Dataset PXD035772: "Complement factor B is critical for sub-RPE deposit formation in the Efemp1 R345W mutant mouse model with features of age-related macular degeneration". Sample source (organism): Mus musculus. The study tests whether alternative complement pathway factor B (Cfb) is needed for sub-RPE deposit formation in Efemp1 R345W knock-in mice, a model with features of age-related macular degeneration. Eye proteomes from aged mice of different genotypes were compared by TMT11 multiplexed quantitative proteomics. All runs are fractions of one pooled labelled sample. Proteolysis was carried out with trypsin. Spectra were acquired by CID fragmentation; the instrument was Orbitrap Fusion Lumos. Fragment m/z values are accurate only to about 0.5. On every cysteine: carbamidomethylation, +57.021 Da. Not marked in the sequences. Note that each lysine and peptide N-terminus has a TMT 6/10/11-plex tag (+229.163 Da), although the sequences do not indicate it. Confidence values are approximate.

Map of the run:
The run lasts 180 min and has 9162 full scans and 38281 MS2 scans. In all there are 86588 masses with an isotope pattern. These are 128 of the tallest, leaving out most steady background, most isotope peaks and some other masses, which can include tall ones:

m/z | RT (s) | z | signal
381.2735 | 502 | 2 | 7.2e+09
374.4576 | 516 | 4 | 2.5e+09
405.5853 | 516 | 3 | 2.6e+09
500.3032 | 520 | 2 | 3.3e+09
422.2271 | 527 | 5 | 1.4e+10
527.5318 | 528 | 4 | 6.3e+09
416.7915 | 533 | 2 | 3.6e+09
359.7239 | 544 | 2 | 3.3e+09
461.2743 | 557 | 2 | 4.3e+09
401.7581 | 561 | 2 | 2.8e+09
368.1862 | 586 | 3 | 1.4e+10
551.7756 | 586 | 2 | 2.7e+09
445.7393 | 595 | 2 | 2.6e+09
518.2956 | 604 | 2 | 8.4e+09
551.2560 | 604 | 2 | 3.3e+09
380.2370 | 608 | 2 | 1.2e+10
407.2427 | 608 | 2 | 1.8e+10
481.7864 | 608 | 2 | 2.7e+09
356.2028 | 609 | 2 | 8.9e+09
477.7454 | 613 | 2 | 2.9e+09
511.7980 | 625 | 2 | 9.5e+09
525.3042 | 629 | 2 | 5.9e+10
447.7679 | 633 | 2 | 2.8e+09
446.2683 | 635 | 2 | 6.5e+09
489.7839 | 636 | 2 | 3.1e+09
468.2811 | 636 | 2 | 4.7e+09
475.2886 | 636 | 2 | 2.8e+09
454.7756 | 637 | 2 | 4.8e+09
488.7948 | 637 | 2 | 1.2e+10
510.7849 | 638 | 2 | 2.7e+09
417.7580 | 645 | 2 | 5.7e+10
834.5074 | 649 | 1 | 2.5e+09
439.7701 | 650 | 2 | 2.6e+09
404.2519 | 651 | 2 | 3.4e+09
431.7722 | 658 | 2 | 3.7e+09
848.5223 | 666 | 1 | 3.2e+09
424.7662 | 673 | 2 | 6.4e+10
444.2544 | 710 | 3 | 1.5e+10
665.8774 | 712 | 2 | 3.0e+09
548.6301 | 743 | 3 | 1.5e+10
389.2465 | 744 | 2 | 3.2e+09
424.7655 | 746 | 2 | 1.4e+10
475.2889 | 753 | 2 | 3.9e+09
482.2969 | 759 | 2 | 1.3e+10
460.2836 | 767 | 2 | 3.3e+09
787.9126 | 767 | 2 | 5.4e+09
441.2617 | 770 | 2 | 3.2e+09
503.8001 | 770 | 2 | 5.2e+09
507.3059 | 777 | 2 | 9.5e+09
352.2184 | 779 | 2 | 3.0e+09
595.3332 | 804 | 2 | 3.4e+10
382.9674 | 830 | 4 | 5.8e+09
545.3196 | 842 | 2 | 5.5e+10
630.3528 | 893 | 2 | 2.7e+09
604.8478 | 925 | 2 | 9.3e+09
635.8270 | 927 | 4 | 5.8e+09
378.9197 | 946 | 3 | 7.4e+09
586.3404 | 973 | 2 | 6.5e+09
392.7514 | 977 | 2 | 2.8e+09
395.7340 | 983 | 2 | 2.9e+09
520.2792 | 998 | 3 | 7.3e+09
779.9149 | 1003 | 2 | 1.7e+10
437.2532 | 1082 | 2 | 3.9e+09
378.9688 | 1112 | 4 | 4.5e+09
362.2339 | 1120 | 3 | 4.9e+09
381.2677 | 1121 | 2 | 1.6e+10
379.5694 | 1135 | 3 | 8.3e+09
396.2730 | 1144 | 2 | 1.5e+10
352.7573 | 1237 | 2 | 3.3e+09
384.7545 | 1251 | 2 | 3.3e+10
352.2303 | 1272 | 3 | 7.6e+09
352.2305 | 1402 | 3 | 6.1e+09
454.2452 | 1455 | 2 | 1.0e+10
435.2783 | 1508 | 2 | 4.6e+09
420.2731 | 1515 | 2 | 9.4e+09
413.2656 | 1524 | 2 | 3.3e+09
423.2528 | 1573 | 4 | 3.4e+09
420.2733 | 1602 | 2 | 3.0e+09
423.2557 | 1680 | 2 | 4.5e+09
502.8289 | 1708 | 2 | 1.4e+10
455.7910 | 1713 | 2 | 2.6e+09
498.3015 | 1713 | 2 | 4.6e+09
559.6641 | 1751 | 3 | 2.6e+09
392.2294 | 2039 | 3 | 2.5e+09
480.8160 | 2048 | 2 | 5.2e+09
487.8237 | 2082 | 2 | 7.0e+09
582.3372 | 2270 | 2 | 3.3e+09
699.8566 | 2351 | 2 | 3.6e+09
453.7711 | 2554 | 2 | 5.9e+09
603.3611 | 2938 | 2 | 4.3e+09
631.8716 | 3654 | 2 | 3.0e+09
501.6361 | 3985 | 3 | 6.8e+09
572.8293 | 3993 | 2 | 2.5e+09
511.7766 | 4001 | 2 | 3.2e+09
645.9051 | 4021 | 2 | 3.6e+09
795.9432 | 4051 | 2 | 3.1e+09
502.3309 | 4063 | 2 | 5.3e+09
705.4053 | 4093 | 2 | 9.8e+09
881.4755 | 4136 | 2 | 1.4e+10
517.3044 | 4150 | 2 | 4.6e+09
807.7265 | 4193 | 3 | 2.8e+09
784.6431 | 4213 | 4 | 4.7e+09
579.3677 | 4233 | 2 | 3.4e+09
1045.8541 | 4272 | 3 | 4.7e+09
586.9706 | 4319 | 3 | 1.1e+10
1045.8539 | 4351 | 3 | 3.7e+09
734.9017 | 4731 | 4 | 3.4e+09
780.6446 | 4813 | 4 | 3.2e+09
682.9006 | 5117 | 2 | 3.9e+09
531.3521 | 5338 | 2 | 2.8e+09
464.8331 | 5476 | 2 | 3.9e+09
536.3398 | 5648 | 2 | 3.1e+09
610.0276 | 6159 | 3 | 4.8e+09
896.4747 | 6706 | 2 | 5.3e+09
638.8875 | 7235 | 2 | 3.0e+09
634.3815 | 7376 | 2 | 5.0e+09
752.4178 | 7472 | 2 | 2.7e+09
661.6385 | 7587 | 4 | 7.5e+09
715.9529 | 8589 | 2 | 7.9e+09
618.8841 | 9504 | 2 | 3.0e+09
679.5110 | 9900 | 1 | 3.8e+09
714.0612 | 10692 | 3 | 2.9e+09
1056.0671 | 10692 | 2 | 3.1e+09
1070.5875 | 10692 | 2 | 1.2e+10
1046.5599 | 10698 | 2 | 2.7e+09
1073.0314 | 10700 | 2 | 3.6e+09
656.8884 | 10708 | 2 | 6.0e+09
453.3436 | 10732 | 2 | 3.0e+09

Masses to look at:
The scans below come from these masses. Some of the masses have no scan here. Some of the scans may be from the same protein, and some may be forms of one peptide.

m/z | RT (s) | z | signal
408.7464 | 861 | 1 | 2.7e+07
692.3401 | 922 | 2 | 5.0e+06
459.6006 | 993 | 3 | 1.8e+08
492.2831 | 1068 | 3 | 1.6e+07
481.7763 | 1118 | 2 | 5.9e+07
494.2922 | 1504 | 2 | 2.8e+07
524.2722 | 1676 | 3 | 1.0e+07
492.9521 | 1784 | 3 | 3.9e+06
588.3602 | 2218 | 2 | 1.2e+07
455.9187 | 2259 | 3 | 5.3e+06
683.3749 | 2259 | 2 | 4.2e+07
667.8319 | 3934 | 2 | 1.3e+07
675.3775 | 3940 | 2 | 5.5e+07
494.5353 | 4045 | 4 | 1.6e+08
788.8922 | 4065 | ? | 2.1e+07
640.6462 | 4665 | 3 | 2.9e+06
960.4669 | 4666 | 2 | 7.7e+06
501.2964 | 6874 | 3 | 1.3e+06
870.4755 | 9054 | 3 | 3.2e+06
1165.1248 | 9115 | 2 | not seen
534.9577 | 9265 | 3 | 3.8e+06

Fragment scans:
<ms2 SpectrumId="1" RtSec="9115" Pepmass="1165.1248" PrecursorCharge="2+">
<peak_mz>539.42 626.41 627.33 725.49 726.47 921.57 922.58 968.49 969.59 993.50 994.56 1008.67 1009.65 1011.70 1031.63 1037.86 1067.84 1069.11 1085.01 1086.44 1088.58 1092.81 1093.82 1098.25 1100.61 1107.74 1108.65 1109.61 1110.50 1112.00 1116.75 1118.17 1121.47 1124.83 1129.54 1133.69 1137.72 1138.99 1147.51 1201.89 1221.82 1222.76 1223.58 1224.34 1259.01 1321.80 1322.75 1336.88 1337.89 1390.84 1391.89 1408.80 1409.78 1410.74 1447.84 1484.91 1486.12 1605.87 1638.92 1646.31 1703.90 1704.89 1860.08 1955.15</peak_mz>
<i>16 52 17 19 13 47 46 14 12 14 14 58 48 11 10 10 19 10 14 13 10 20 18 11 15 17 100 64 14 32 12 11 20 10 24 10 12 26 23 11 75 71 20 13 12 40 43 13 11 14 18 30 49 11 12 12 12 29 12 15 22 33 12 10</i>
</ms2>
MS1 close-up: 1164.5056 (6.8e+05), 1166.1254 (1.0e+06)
Likeliest peptide: IQSSNSFDNVSPVVSYK - 0.99
Source protein: Integrin alpha-V (Itgav, P43406)
Peak annotations: 539.42 y2, 626.41 y3, 627.33 y3 isotope, 725.49 y4, 921.57 y6, 993.50 b7, 1008.67 y7, 1009.65 y7 isotope, 1107.74 y8, 1108.65 b8, 1109.61 b8 isotope, 1221.82 y9, 1321.80 b10, 1336.88 y10, 1337.89 y10 isotope, 1390.84 b11-H2O, 1408.80 b11, 1703.90 b14

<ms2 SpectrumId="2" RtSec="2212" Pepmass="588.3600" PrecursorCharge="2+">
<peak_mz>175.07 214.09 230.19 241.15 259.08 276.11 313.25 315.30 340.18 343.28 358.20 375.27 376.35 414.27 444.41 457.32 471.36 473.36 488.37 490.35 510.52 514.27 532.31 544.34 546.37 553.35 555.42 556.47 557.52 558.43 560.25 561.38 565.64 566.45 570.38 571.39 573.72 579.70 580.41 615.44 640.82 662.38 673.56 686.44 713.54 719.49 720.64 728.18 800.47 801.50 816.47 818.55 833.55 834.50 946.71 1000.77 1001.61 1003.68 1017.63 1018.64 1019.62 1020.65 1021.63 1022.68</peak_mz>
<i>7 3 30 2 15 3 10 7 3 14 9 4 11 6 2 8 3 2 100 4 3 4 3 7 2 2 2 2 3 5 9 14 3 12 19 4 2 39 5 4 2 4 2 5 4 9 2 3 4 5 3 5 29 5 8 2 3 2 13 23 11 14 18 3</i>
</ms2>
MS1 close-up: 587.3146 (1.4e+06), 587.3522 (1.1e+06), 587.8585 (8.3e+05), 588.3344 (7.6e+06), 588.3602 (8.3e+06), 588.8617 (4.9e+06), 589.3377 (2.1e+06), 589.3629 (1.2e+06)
Likeliest peptide: INGTANK - 0.99
Source protein: CUGBP, Elav-like family member 2 (Celf2, A0AAA9WVX7)
Peak annotations: 315.30 a1, 343.28 b1, 376.35 y1, 457.32 b2, 473.36 y2-NH3, 490.35 y2, 514.27 b3, 544.34 y3-NH3, 561.38 y3, 579.70 parent-H2O++, 615.44 b4, 662.38 y4, 686.44 b5, 719.49 y5, 720.64 y5 isotope, 800.47 b6, 816.47 y6-NH3, 833.55 y6, 834.50 y6 isotope

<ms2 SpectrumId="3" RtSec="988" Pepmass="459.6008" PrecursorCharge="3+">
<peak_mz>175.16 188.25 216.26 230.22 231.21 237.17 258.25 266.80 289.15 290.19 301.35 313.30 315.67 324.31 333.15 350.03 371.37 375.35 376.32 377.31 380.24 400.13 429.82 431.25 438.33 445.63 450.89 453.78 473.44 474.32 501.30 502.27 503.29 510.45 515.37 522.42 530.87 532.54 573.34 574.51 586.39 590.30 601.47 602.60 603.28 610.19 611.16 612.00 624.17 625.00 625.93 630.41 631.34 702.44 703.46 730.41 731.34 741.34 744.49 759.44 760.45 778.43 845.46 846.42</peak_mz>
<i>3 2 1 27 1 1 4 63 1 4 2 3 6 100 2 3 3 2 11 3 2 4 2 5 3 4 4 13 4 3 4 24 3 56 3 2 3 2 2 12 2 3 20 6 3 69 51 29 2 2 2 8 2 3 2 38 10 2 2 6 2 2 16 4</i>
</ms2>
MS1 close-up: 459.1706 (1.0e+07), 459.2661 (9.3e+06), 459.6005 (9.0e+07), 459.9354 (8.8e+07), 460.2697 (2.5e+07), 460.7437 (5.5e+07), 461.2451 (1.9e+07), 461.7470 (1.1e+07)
Likeliest peptide: SNAVEDRK - 0.99
Source protein: CUGBP, Elav-like family member 2 (Celf2, A0AAA9WVX7)
Peak annotations: 266.80 y2++, 324.31 y3++, 376.32 y1, 377.31 y1 isotope, 431.25 b2, 438.33 y5++, 453.78 parent-H2O+++, 501.30 b7++, 502.27 b3, 503.29 b3 isotope, 515.37 y2-NH3, 530.87 y7++, 601.47 b4, 602.60 b4 isotope, 630.41 y3-NH3, 631.34 y3-NH3 isotope, 730.41 b5, 731.34 b5 isotope, 759.44 y4-NH3, 760.45 y4-NH3 isotope, 845.46 b6, 846.42 b6 isotope

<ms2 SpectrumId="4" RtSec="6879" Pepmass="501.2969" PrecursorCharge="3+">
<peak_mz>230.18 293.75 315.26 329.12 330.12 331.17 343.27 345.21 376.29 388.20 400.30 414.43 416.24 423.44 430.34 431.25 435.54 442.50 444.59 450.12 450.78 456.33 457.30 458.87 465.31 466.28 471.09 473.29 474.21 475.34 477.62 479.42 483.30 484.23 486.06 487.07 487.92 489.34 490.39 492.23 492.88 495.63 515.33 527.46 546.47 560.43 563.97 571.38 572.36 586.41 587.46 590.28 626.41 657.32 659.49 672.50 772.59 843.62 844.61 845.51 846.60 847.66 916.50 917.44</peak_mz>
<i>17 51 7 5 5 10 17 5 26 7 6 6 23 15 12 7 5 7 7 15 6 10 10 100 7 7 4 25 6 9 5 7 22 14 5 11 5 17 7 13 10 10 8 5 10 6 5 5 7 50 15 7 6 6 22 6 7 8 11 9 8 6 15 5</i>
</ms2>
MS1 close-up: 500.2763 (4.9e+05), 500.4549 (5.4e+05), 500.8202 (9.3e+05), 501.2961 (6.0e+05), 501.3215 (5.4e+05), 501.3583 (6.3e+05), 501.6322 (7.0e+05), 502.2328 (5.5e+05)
Likeliest peptide: LSRATSAPRGTR - 0.95
Source protein: Transcription factor 23 (Tcf23, Q9JLR5)
Peak annotations: 293.75 b3++ or y5++, 343.27 b1, 423.44 y8++ or b6++, 430.34 b2, 458.87 y9++ or b7++, 489.34 y4, 490.39 y4 isotope, 495.63 parent-H2O+++, 586.41 y5 or b3, 845.51 y8 or b6, 916.50 y9 or b7

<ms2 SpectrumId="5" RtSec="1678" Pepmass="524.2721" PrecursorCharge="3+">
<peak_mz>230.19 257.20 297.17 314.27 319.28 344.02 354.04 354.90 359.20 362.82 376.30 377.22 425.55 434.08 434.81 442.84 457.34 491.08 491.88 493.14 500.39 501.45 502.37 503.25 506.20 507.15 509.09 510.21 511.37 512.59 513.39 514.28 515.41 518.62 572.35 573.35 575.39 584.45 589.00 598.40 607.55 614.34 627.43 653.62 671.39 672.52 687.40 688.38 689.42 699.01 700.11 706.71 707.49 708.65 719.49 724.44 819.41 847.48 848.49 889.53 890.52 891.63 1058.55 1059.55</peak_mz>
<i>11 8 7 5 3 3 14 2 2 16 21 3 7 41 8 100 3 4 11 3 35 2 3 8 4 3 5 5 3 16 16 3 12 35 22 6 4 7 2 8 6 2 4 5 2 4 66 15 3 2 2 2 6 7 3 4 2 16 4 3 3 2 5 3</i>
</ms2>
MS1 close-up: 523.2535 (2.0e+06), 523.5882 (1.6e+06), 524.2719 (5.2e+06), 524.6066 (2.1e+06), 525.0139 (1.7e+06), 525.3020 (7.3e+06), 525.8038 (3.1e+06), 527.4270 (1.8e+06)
Likeliest peptide: NIDDCPNHK - 0.99
Source protein: Neurogenic locus notch homolog protein 2 (Notch2, O35516)
Peak annotations: 257.20 y2++, 314.27 y3++, 362.82 y4++, 376.30 y1, 377.22 y1 isotope, 442.84 y5++, 457.34 b2, 500.39 y6++, 513.39 y2, 514.28 y2 isotope, 518.62 parent-H2O+++, 572.35 b3, 573.35 b3 isotope, 598.40 b8++, 614.34 y8++, 627.43 y3, 687.40 b4, 688.38 b4 isotope, 724.44 y4, 847.48 b5, 848.49 b5 isotope, 1058.55 b7, 1059.55 b7 isotope

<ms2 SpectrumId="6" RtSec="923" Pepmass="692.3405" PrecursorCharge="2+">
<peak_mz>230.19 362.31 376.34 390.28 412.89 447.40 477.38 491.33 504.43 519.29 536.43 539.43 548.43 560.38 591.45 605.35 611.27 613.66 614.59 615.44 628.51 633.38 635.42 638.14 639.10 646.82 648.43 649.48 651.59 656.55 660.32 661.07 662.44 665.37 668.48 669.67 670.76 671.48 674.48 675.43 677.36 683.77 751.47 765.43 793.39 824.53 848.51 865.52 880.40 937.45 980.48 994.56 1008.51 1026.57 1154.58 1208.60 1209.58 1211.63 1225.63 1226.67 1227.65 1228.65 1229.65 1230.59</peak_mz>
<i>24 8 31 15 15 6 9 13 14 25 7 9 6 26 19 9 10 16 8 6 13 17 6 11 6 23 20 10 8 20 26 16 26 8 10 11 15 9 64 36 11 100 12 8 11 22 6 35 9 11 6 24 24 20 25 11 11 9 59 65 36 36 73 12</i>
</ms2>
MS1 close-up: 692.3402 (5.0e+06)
Likeliest peptide: CENCSGAK - 0.99
Source protein: DnaJ homolog subfamily A member 4 (Dnaja4, Q9JMC3)
Peak annotations: 362.31 a1, 376.34 y1, 390.28 b1, 447.40 y2, 491.33 a2, 504.43 y3, 519.29 b2, 591.45 y4, 605.35 a3, 633.38 b3, 683.77 parent-H2O++, 751.47 y5, 765.43 a4, 793.39 b4, 848.51 y6-NH3, 865.52 y6, 880.40 b5, 937.45 b6, 980.48 a7, 994.56 y7, 1008.51 b7

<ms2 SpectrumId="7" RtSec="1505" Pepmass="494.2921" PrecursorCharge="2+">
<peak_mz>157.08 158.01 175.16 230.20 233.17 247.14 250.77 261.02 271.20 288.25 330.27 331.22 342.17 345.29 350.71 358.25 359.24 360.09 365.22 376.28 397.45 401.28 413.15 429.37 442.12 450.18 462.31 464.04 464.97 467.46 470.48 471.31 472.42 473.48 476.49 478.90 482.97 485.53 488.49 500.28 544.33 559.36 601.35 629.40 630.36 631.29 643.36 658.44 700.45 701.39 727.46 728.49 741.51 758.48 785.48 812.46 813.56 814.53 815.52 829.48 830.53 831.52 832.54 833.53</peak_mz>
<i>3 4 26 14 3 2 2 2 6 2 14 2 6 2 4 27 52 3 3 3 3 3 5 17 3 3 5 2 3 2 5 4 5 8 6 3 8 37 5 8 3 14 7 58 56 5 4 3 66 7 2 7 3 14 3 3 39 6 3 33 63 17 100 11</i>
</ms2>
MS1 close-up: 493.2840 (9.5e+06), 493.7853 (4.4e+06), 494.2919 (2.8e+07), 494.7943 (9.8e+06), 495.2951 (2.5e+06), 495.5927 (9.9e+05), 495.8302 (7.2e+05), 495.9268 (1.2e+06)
Likeliest peptide: QAAEAIR - 0.99
Source protein: Myosin-4 (Myh4, Q5SX39)
Peak annotations: 175.16 y1, 288.25 y2, 330.27 a1, 358.25 b1, 359.24 y3, 360.09 y3 isotope, 401.28 a2, 429.37 b2, 472.42 a3, 485.53 parent-H2O++, 500.28 b3, 559.36 y5, 601.35 a4, 629.40 b4, 630.36 y6, 631.29 y6 isotope, 700.45 b5, 701.39 b5 isotope, 785.48 a6, 813.56 b6, 814.53 b6 isotope

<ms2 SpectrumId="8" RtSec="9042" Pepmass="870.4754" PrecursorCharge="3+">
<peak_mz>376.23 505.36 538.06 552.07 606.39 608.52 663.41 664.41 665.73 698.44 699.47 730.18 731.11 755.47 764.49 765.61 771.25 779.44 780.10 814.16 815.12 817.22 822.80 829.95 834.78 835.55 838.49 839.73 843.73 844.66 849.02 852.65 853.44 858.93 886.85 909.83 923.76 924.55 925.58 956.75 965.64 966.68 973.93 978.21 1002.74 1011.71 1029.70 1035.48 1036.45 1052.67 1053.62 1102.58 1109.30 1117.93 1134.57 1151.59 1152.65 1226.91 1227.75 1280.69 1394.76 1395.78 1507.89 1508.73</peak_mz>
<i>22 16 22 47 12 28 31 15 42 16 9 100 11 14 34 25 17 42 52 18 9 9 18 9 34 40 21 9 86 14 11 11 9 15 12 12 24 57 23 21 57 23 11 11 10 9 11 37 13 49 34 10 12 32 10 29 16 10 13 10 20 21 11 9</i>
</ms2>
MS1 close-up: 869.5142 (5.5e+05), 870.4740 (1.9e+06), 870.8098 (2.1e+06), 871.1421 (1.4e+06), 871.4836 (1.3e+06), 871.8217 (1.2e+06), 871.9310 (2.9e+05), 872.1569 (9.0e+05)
Likeliest peptide: LGQGIGPIHLNEVQCTGTEK - 0.99
Source protein: Lysyl oxidase homolog 2 (Loxl2, P58022)
Peak annotations: 376.23 y1, 505.36 y2, 552.07 b9++, 606.39 y3, 608.52 b10++, 663.41 y4, 664.41 y4 isotope, 665.73 b11++, 698.44 b5, 699.47 b5 isotope, 730.18 b12++, 755.47 b6, 764.49 y5, 779.44 b13++, 822.80 y12++, 835.55 b7-NH3, 843.73 b14++, 852.65 b7, 923.76 b15++, 924.55 y6, 925.58 y6 isotope, 956.75 y15++, 965.64 b8, 966.68 b8 isotope, 973.93 b16++, 1002.74 b17++, 1052.67 y7, 1053.62 y7 isotope, 1102.58 b9, 1117.93 b19++, 1134.57 y8-NH3 or y19++, 1151.59 y8, 1152.65 y8 isotope, 1280.69 y9, 1394.76 y10, 1395.78 y10 isotope, 1507.89 y11, 1508.73 y11 isotope

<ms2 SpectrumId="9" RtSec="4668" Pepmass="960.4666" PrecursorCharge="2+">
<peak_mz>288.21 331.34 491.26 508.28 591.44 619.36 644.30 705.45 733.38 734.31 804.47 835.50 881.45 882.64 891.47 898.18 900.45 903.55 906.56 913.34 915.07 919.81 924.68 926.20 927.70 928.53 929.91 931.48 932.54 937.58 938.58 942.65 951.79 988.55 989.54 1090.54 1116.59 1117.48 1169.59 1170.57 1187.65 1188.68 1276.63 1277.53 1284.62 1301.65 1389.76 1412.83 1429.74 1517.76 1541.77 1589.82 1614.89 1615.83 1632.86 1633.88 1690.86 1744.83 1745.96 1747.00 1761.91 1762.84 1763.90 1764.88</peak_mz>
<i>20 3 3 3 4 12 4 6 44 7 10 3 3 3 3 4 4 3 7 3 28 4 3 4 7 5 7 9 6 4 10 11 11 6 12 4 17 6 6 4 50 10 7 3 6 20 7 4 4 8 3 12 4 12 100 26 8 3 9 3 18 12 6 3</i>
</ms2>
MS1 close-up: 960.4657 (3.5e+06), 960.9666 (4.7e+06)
Likeliest peptide: TCQNPTGQCLQDLR - 0.99
Source protein: Mucin-2 (Muc5ac, E9QAQ8)
Peak annotations: 288.21 y2, 331.34 b1, 491.26 b2, 591.44 a3, 619.36 b3, 644.30 y5, 705.45 a4, 733.38 b4, 734.31 b4 isotope, 804.47 y6, 903.55 a6, 913.34 b6-H2O, 931.48 b6, 951.79 parent-H2O++, 988.55 b7, 989.54 y8, 1090.54 y9, 1116.59 b8, 1117.48 b8 isotope, 1169.59 y10-H2O, 1187.65 y10, 1188.68 y10 isotope, 1276.63 b9, 1277.53 b9 isotope, 1284.62 y11-NH3, 1301.65 y11, 1389.76 b10, 1429.74 y12, 1517.76 b11, 1589.82 y13, 1614.89 b12-H2O, 1615.83 b12-NH3, 1632.86 b12, 1633.88 b12 isotope, 1745.96 b13, 1747.00 b13 isotope

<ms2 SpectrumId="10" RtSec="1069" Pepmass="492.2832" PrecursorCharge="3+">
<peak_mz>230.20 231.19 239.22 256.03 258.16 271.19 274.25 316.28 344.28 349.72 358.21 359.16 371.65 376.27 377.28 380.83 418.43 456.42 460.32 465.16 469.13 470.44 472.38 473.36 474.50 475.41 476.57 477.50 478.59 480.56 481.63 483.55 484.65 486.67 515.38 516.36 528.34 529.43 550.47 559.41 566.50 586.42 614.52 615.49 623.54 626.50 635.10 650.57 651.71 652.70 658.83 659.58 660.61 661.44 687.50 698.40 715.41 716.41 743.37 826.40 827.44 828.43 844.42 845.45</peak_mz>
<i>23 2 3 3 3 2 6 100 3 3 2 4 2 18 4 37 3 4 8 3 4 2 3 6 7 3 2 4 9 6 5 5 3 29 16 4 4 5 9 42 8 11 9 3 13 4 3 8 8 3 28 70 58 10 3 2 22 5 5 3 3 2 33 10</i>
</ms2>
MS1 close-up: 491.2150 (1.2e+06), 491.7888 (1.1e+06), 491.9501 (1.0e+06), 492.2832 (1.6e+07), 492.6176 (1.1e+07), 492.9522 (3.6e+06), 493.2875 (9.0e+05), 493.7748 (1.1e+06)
Likeliest peptide: NGNAEEVRK - 0.99
Source protein: Oxysterol-binding protein-related protein 1 (Osbpl1a, Q91XL9)
Peak annotations: 316.28 a1, 344.28 b1, 376.27 y1, 377.28 y1 isotope, 380.83 y4++, 486.67 parent-H2O+++, 515.38 b3 or y2-NH3, 550.47 b8++, 566.50 y8++, 586.42 b4, 614.52 y3-NH3, 615.49 y3-NH3 isotope, 715.41 b5, 716.41 b5 isotope, 844.42 b6, 845.45 b6 isotope

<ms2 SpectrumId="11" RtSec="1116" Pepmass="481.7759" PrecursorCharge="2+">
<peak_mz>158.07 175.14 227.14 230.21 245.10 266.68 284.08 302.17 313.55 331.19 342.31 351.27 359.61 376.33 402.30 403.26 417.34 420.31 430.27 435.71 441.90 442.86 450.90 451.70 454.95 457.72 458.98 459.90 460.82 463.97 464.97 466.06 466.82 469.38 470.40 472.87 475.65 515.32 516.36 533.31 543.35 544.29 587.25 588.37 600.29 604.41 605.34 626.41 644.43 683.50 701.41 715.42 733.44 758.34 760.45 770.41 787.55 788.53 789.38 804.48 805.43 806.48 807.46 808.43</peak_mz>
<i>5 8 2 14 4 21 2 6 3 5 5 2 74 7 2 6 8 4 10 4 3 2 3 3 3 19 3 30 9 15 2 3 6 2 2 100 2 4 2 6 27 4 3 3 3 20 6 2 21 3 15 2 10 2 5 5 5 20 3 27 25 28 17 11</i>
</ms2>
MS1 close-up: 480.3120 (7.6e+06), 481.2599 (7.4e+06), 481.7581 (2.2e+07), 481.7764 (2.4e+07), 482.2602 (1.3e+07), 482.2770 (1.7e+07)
Likeliest peptide: EAITGSR - 0.99
Source protein: Lysyl oxidase homolog 2 (Loxl2, P58022)
Peak annotations: 158.07 y1-NH3, 175.14 y1, 245.10 y2-NH3, 302.17 y3-NH3, 331.19 a1, 403.26 y4-NH3, 420.31 y4, 430.27 b2, 472.87 parent-H2O++, 533.31 y5, 543.35 b3, 544.29 b3 isotope, 604.41 y6, 605.34 y6 isotope, 626.41 b4-H2O, 644.43 b4, 683.50 b5-H2O, 701.41 b5, 760.45 a6, 770.41 b6-H2O, 788.53 b6, 789.38 b6 isotope

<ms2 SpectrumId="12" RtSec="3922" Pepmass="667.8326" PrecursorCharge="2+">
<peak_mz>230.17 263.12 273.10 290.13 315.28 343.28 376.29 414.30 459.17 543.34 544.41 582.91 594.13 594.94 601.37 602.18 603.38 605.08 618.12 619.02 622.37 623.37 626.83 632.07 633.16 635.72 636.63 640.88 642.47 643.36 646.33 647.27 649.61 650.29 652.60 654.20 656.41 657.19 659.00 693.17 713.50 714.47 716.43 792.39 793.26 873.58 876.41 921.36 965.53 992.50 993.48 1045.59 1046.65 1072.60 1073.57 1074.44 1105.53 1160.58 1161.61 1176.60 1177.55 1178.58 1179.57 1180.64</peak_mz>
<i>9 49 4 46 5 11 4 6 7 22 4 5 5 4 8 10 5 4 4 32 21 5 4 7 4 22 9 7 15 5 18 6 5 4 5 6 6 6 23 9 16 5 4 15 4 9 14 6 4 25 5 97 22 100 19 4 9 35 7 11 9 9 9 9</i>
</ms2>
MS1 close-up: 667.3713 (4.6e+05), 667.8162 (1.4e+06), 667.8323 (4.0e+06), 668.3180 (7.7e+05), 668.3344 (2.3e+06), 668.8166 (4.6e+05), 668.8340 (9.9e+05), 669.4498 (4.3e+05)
Likeliest peptide: none found

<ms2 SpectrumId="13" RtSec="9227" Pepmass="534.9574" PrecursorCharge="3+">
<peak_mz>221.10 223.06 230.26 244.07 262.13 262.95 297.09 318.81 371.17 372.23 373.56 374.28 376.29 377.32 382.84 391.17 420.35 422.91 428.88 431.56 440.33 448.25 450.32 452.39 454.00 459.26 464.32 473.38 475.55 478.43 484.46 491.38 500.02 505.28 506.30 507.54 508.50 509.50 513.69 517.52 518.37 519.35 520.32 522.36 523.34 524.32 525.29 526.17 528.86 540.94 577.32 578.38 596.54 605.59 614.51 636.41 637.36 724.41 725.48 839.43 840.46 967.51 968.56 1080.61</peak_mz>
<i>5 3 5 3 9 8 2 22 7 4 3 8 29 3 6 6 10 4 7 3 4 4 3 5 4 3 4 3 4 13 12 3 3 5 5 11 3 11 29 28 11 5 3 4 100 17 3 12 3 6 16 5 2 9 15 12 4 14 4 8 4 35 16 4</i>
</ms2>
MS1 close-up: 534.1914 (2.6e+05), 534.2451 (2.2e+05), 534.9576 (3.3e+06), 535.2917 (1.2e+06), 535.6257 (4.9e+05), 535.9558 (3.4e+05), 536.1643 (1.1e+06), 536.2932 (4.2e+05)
Likeliest peptide: FAEFDQIM[Oxidation]K - 0.99
Source protein: Unconventional myosin-VI (Myo6, Q64331)
Peak annotations: 262.13 y2++, 318.81 y3++, 376.29 y1, 382.84 y4++, 420.35 b5++ or a2, 440.33 y5++, 448.25 b2, 484.46 b6++, 513.69 y6++, 523.34 y2, 524.32 y2 isotope, 540.94 b7++, 577.32 b3, 605.59 b8-H2O++ or y8-NH3++, 614.51 b8++, 636.41 y3, 637.36 y3 isotope, 724.41 b4, 725.48 b4 isotope, 839.43 b5, 840.46 b5 isotope, 967.51 b6, 968.56 b6 isotope, 1080.61 b7

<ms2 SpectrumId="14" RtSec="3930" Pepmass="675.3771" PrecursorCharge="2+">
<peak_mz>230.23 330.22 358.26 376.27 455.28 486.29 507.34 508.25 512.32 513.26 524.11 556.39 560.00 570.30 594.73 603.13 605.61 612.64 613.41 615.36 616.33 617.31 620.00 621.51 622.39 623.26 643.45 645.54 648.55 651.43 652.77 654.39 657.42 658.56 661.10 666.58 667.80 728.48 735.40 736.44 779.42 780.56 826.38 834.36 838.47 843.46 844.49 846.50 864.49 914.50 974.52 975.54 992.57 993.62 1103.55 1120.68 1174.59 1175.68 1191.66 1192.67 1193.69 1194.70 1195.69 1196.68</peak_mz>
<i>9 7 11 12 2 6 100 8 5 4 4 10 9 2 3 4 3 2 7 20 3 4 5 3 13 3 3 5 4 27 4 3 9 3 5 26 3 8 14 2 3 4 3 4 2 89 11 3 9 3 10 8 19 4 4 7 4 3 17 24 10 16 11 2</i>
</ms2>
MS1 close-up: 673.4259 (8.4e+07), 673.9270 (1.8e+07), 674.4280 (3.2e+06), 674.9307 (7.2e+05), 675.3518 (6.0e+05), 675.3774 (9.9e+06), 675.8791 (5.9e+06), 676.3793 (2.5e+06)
Likeliest peptide: QQEIDMK - 0.99
Source protein: Unconventional myosin-VI (Myo6, Q64331)
Peak annotations: 330.22 a1, 358.26 b1, 376.27 y1, 486.29 b2, 507.34 y2, 508.25 y2 isotope, 615.36 b3, 616.33 b3 isotope, 622.39 y3, 623.26 y3 isotope, 666.58 parent-H2O++, 728.48 b4, 735.40 y4, 736.44 y4 isotope, 826.38 b5-NH3, 843.46 b5, 844.49 b5 isotope, 846.50 y5-H2O, 864.49 y5, 974.52 b6, 992.57 y6, 993.62 y6 isotope

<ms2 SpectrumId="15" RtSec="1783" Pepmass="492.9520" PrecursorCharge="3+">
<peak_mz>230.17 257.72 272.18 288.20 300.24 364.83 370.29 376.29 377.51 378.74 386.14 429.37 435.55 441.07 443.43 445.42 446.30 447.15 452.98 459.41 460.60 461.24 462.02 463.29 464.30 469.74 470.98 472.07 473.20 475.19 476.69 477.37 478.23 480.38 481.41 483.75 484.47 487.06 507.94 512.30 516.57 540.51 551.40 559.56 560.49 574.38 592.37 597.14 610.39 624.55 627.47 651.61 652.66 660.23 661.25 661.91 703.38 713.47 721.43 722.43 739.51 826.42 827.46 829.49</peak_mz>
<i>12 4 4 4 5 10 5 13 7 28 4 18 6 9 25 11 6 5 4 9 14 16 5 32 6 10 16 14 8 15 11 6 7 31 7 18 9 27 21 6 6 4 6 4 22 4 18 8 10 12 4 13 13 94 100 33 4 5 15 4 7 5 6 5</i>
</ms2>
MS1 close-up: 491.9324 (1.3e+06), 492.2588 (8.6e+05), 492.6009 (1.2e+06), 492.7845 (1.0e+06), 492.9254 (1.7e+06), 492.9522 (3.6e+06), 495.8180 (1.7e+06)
Likeliest peptide: RQLEEESK - 0.99
Source protein: Myosin-4 (Myh4, Q5SX39) (or a close relative)
Peak annotations: 376.29 y1, 378.74 b4++, 386.14 b1, 443.43 b5++, 463.29 y2, 464.30 y2 isotope, 487.06 parent-H2O+++, 507.94 b6++, 551.40 b7++, 574.38 y3-H2O, 592.37 y3, 610.39 b3-NH3, 627.47 b3, 721.43 y4, 722.43 y4 isotope

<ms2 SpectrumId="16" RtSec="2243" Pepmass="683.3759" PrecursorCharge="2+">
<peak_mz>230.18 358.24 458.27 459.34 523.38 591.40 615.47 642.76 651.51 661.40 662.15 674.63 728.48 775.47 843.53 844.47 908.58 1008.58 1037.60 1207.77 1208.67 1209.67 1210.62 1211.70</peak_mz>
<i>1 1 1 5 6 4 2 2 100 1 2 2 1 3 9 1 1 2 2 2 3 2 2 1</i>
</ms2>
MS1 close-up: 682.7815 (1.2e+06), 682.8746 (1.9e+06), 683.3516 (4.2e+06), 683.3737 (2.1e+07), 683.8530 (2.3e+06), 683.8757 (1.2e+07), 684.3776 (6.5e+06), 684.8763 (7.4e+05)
Compared with scan 14, the neutral mass is about 16.00 Da heavier. Shared peaks include scan 14's b4 and b5. Shifted by that mass: that scan's y2 to 523.38, y6 to 1008.58.
Likeliest peptide: QQEIDM[Oxidation]K - 0.90
Source protein: Unconventional myosin-VI (Myo6, Q64331)
Peak annotations: 523.38 y2, 674.63 parent-H2O++, 728.48 b4, 843.53 b5, 844.47 b5 isotope, 1008.58 y6

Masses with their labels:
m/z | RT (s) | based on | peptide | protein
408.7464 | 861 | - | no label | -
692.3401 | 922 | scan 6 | CENCSGAK | Dnaja4
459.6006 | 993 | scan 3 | SNAVEDRK | Celf2
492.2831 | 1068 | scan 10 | NGNAEEVRK | Osbpl1a
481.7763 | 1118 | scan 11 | EAITGSR | Loxl2
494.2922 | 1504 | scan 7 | QAAEAIR | Myh4
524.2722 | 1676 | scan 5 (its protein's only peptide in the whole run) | NIDDCPNHK | Notch2 (rests on one peptide)
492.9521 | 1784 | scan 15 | RQLEEESK | Myh4 (or a close relative)
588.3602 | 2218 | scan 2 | INGTANK | Celf2
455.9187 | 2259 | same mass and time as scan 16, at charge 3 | QQEIDM[Oxidation]K | Myo6
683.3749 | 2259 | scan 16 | QQEIDM[Oxidation]K | Myo6
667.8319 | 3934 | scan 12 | no label | -
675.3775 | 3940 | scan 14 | QQEIDMK | Myo6
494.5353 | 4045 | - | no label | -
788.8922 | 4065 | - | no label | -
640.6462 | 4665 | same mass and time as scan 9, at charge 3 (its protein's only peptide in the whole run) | TCQNPTGQCLQDLR | Muc5ac (rests on one peptide)
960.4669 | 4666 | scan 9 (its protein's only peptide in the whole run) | TCQNPTGQCLQDLR | Muc5ac (rests on one peptide)
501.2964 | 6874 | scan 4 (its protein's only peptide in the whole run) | LSRATSAPRGTR | Tcf23 (rests on one peptide)
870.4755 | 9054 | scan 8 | LGQGIGPIHLNEVQCTGTEK | Loxl2
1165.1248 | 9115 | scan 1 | IQSSNSFDNVSPVVSYK | Itgav
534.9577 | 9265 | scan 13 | FAEFDQIM[Oxidation]K | Myo6

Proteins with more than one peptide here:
- Scans 2 and 3: 2 peptides of CUGBP, Elav-like family member 2 (Celf2, A0AAA9WVX7). These scans cover residues 25-31 and 133-140 of its 519 residues.
- Scans 7 and 15: 2 peptides of Myosin-4 (Myh4, Q5SX39). These scans cover residues 1321-1328 and 1639-1645 of its 1939 residues. 1 of the peptides could also come from a close relative.
- Scans 8 and 11: 2 peptides of Lysyl oxidase homolog 2 (Loxl2, P58022). These scans cover residues 377-403 of its 776 residues.
- Scans 13, 14 and 16: 2 peptides of Unconventional myosin-VI (Myo6, Q64331). These scans cover residues 763-771 and 1136-1142 of its 1262 residues.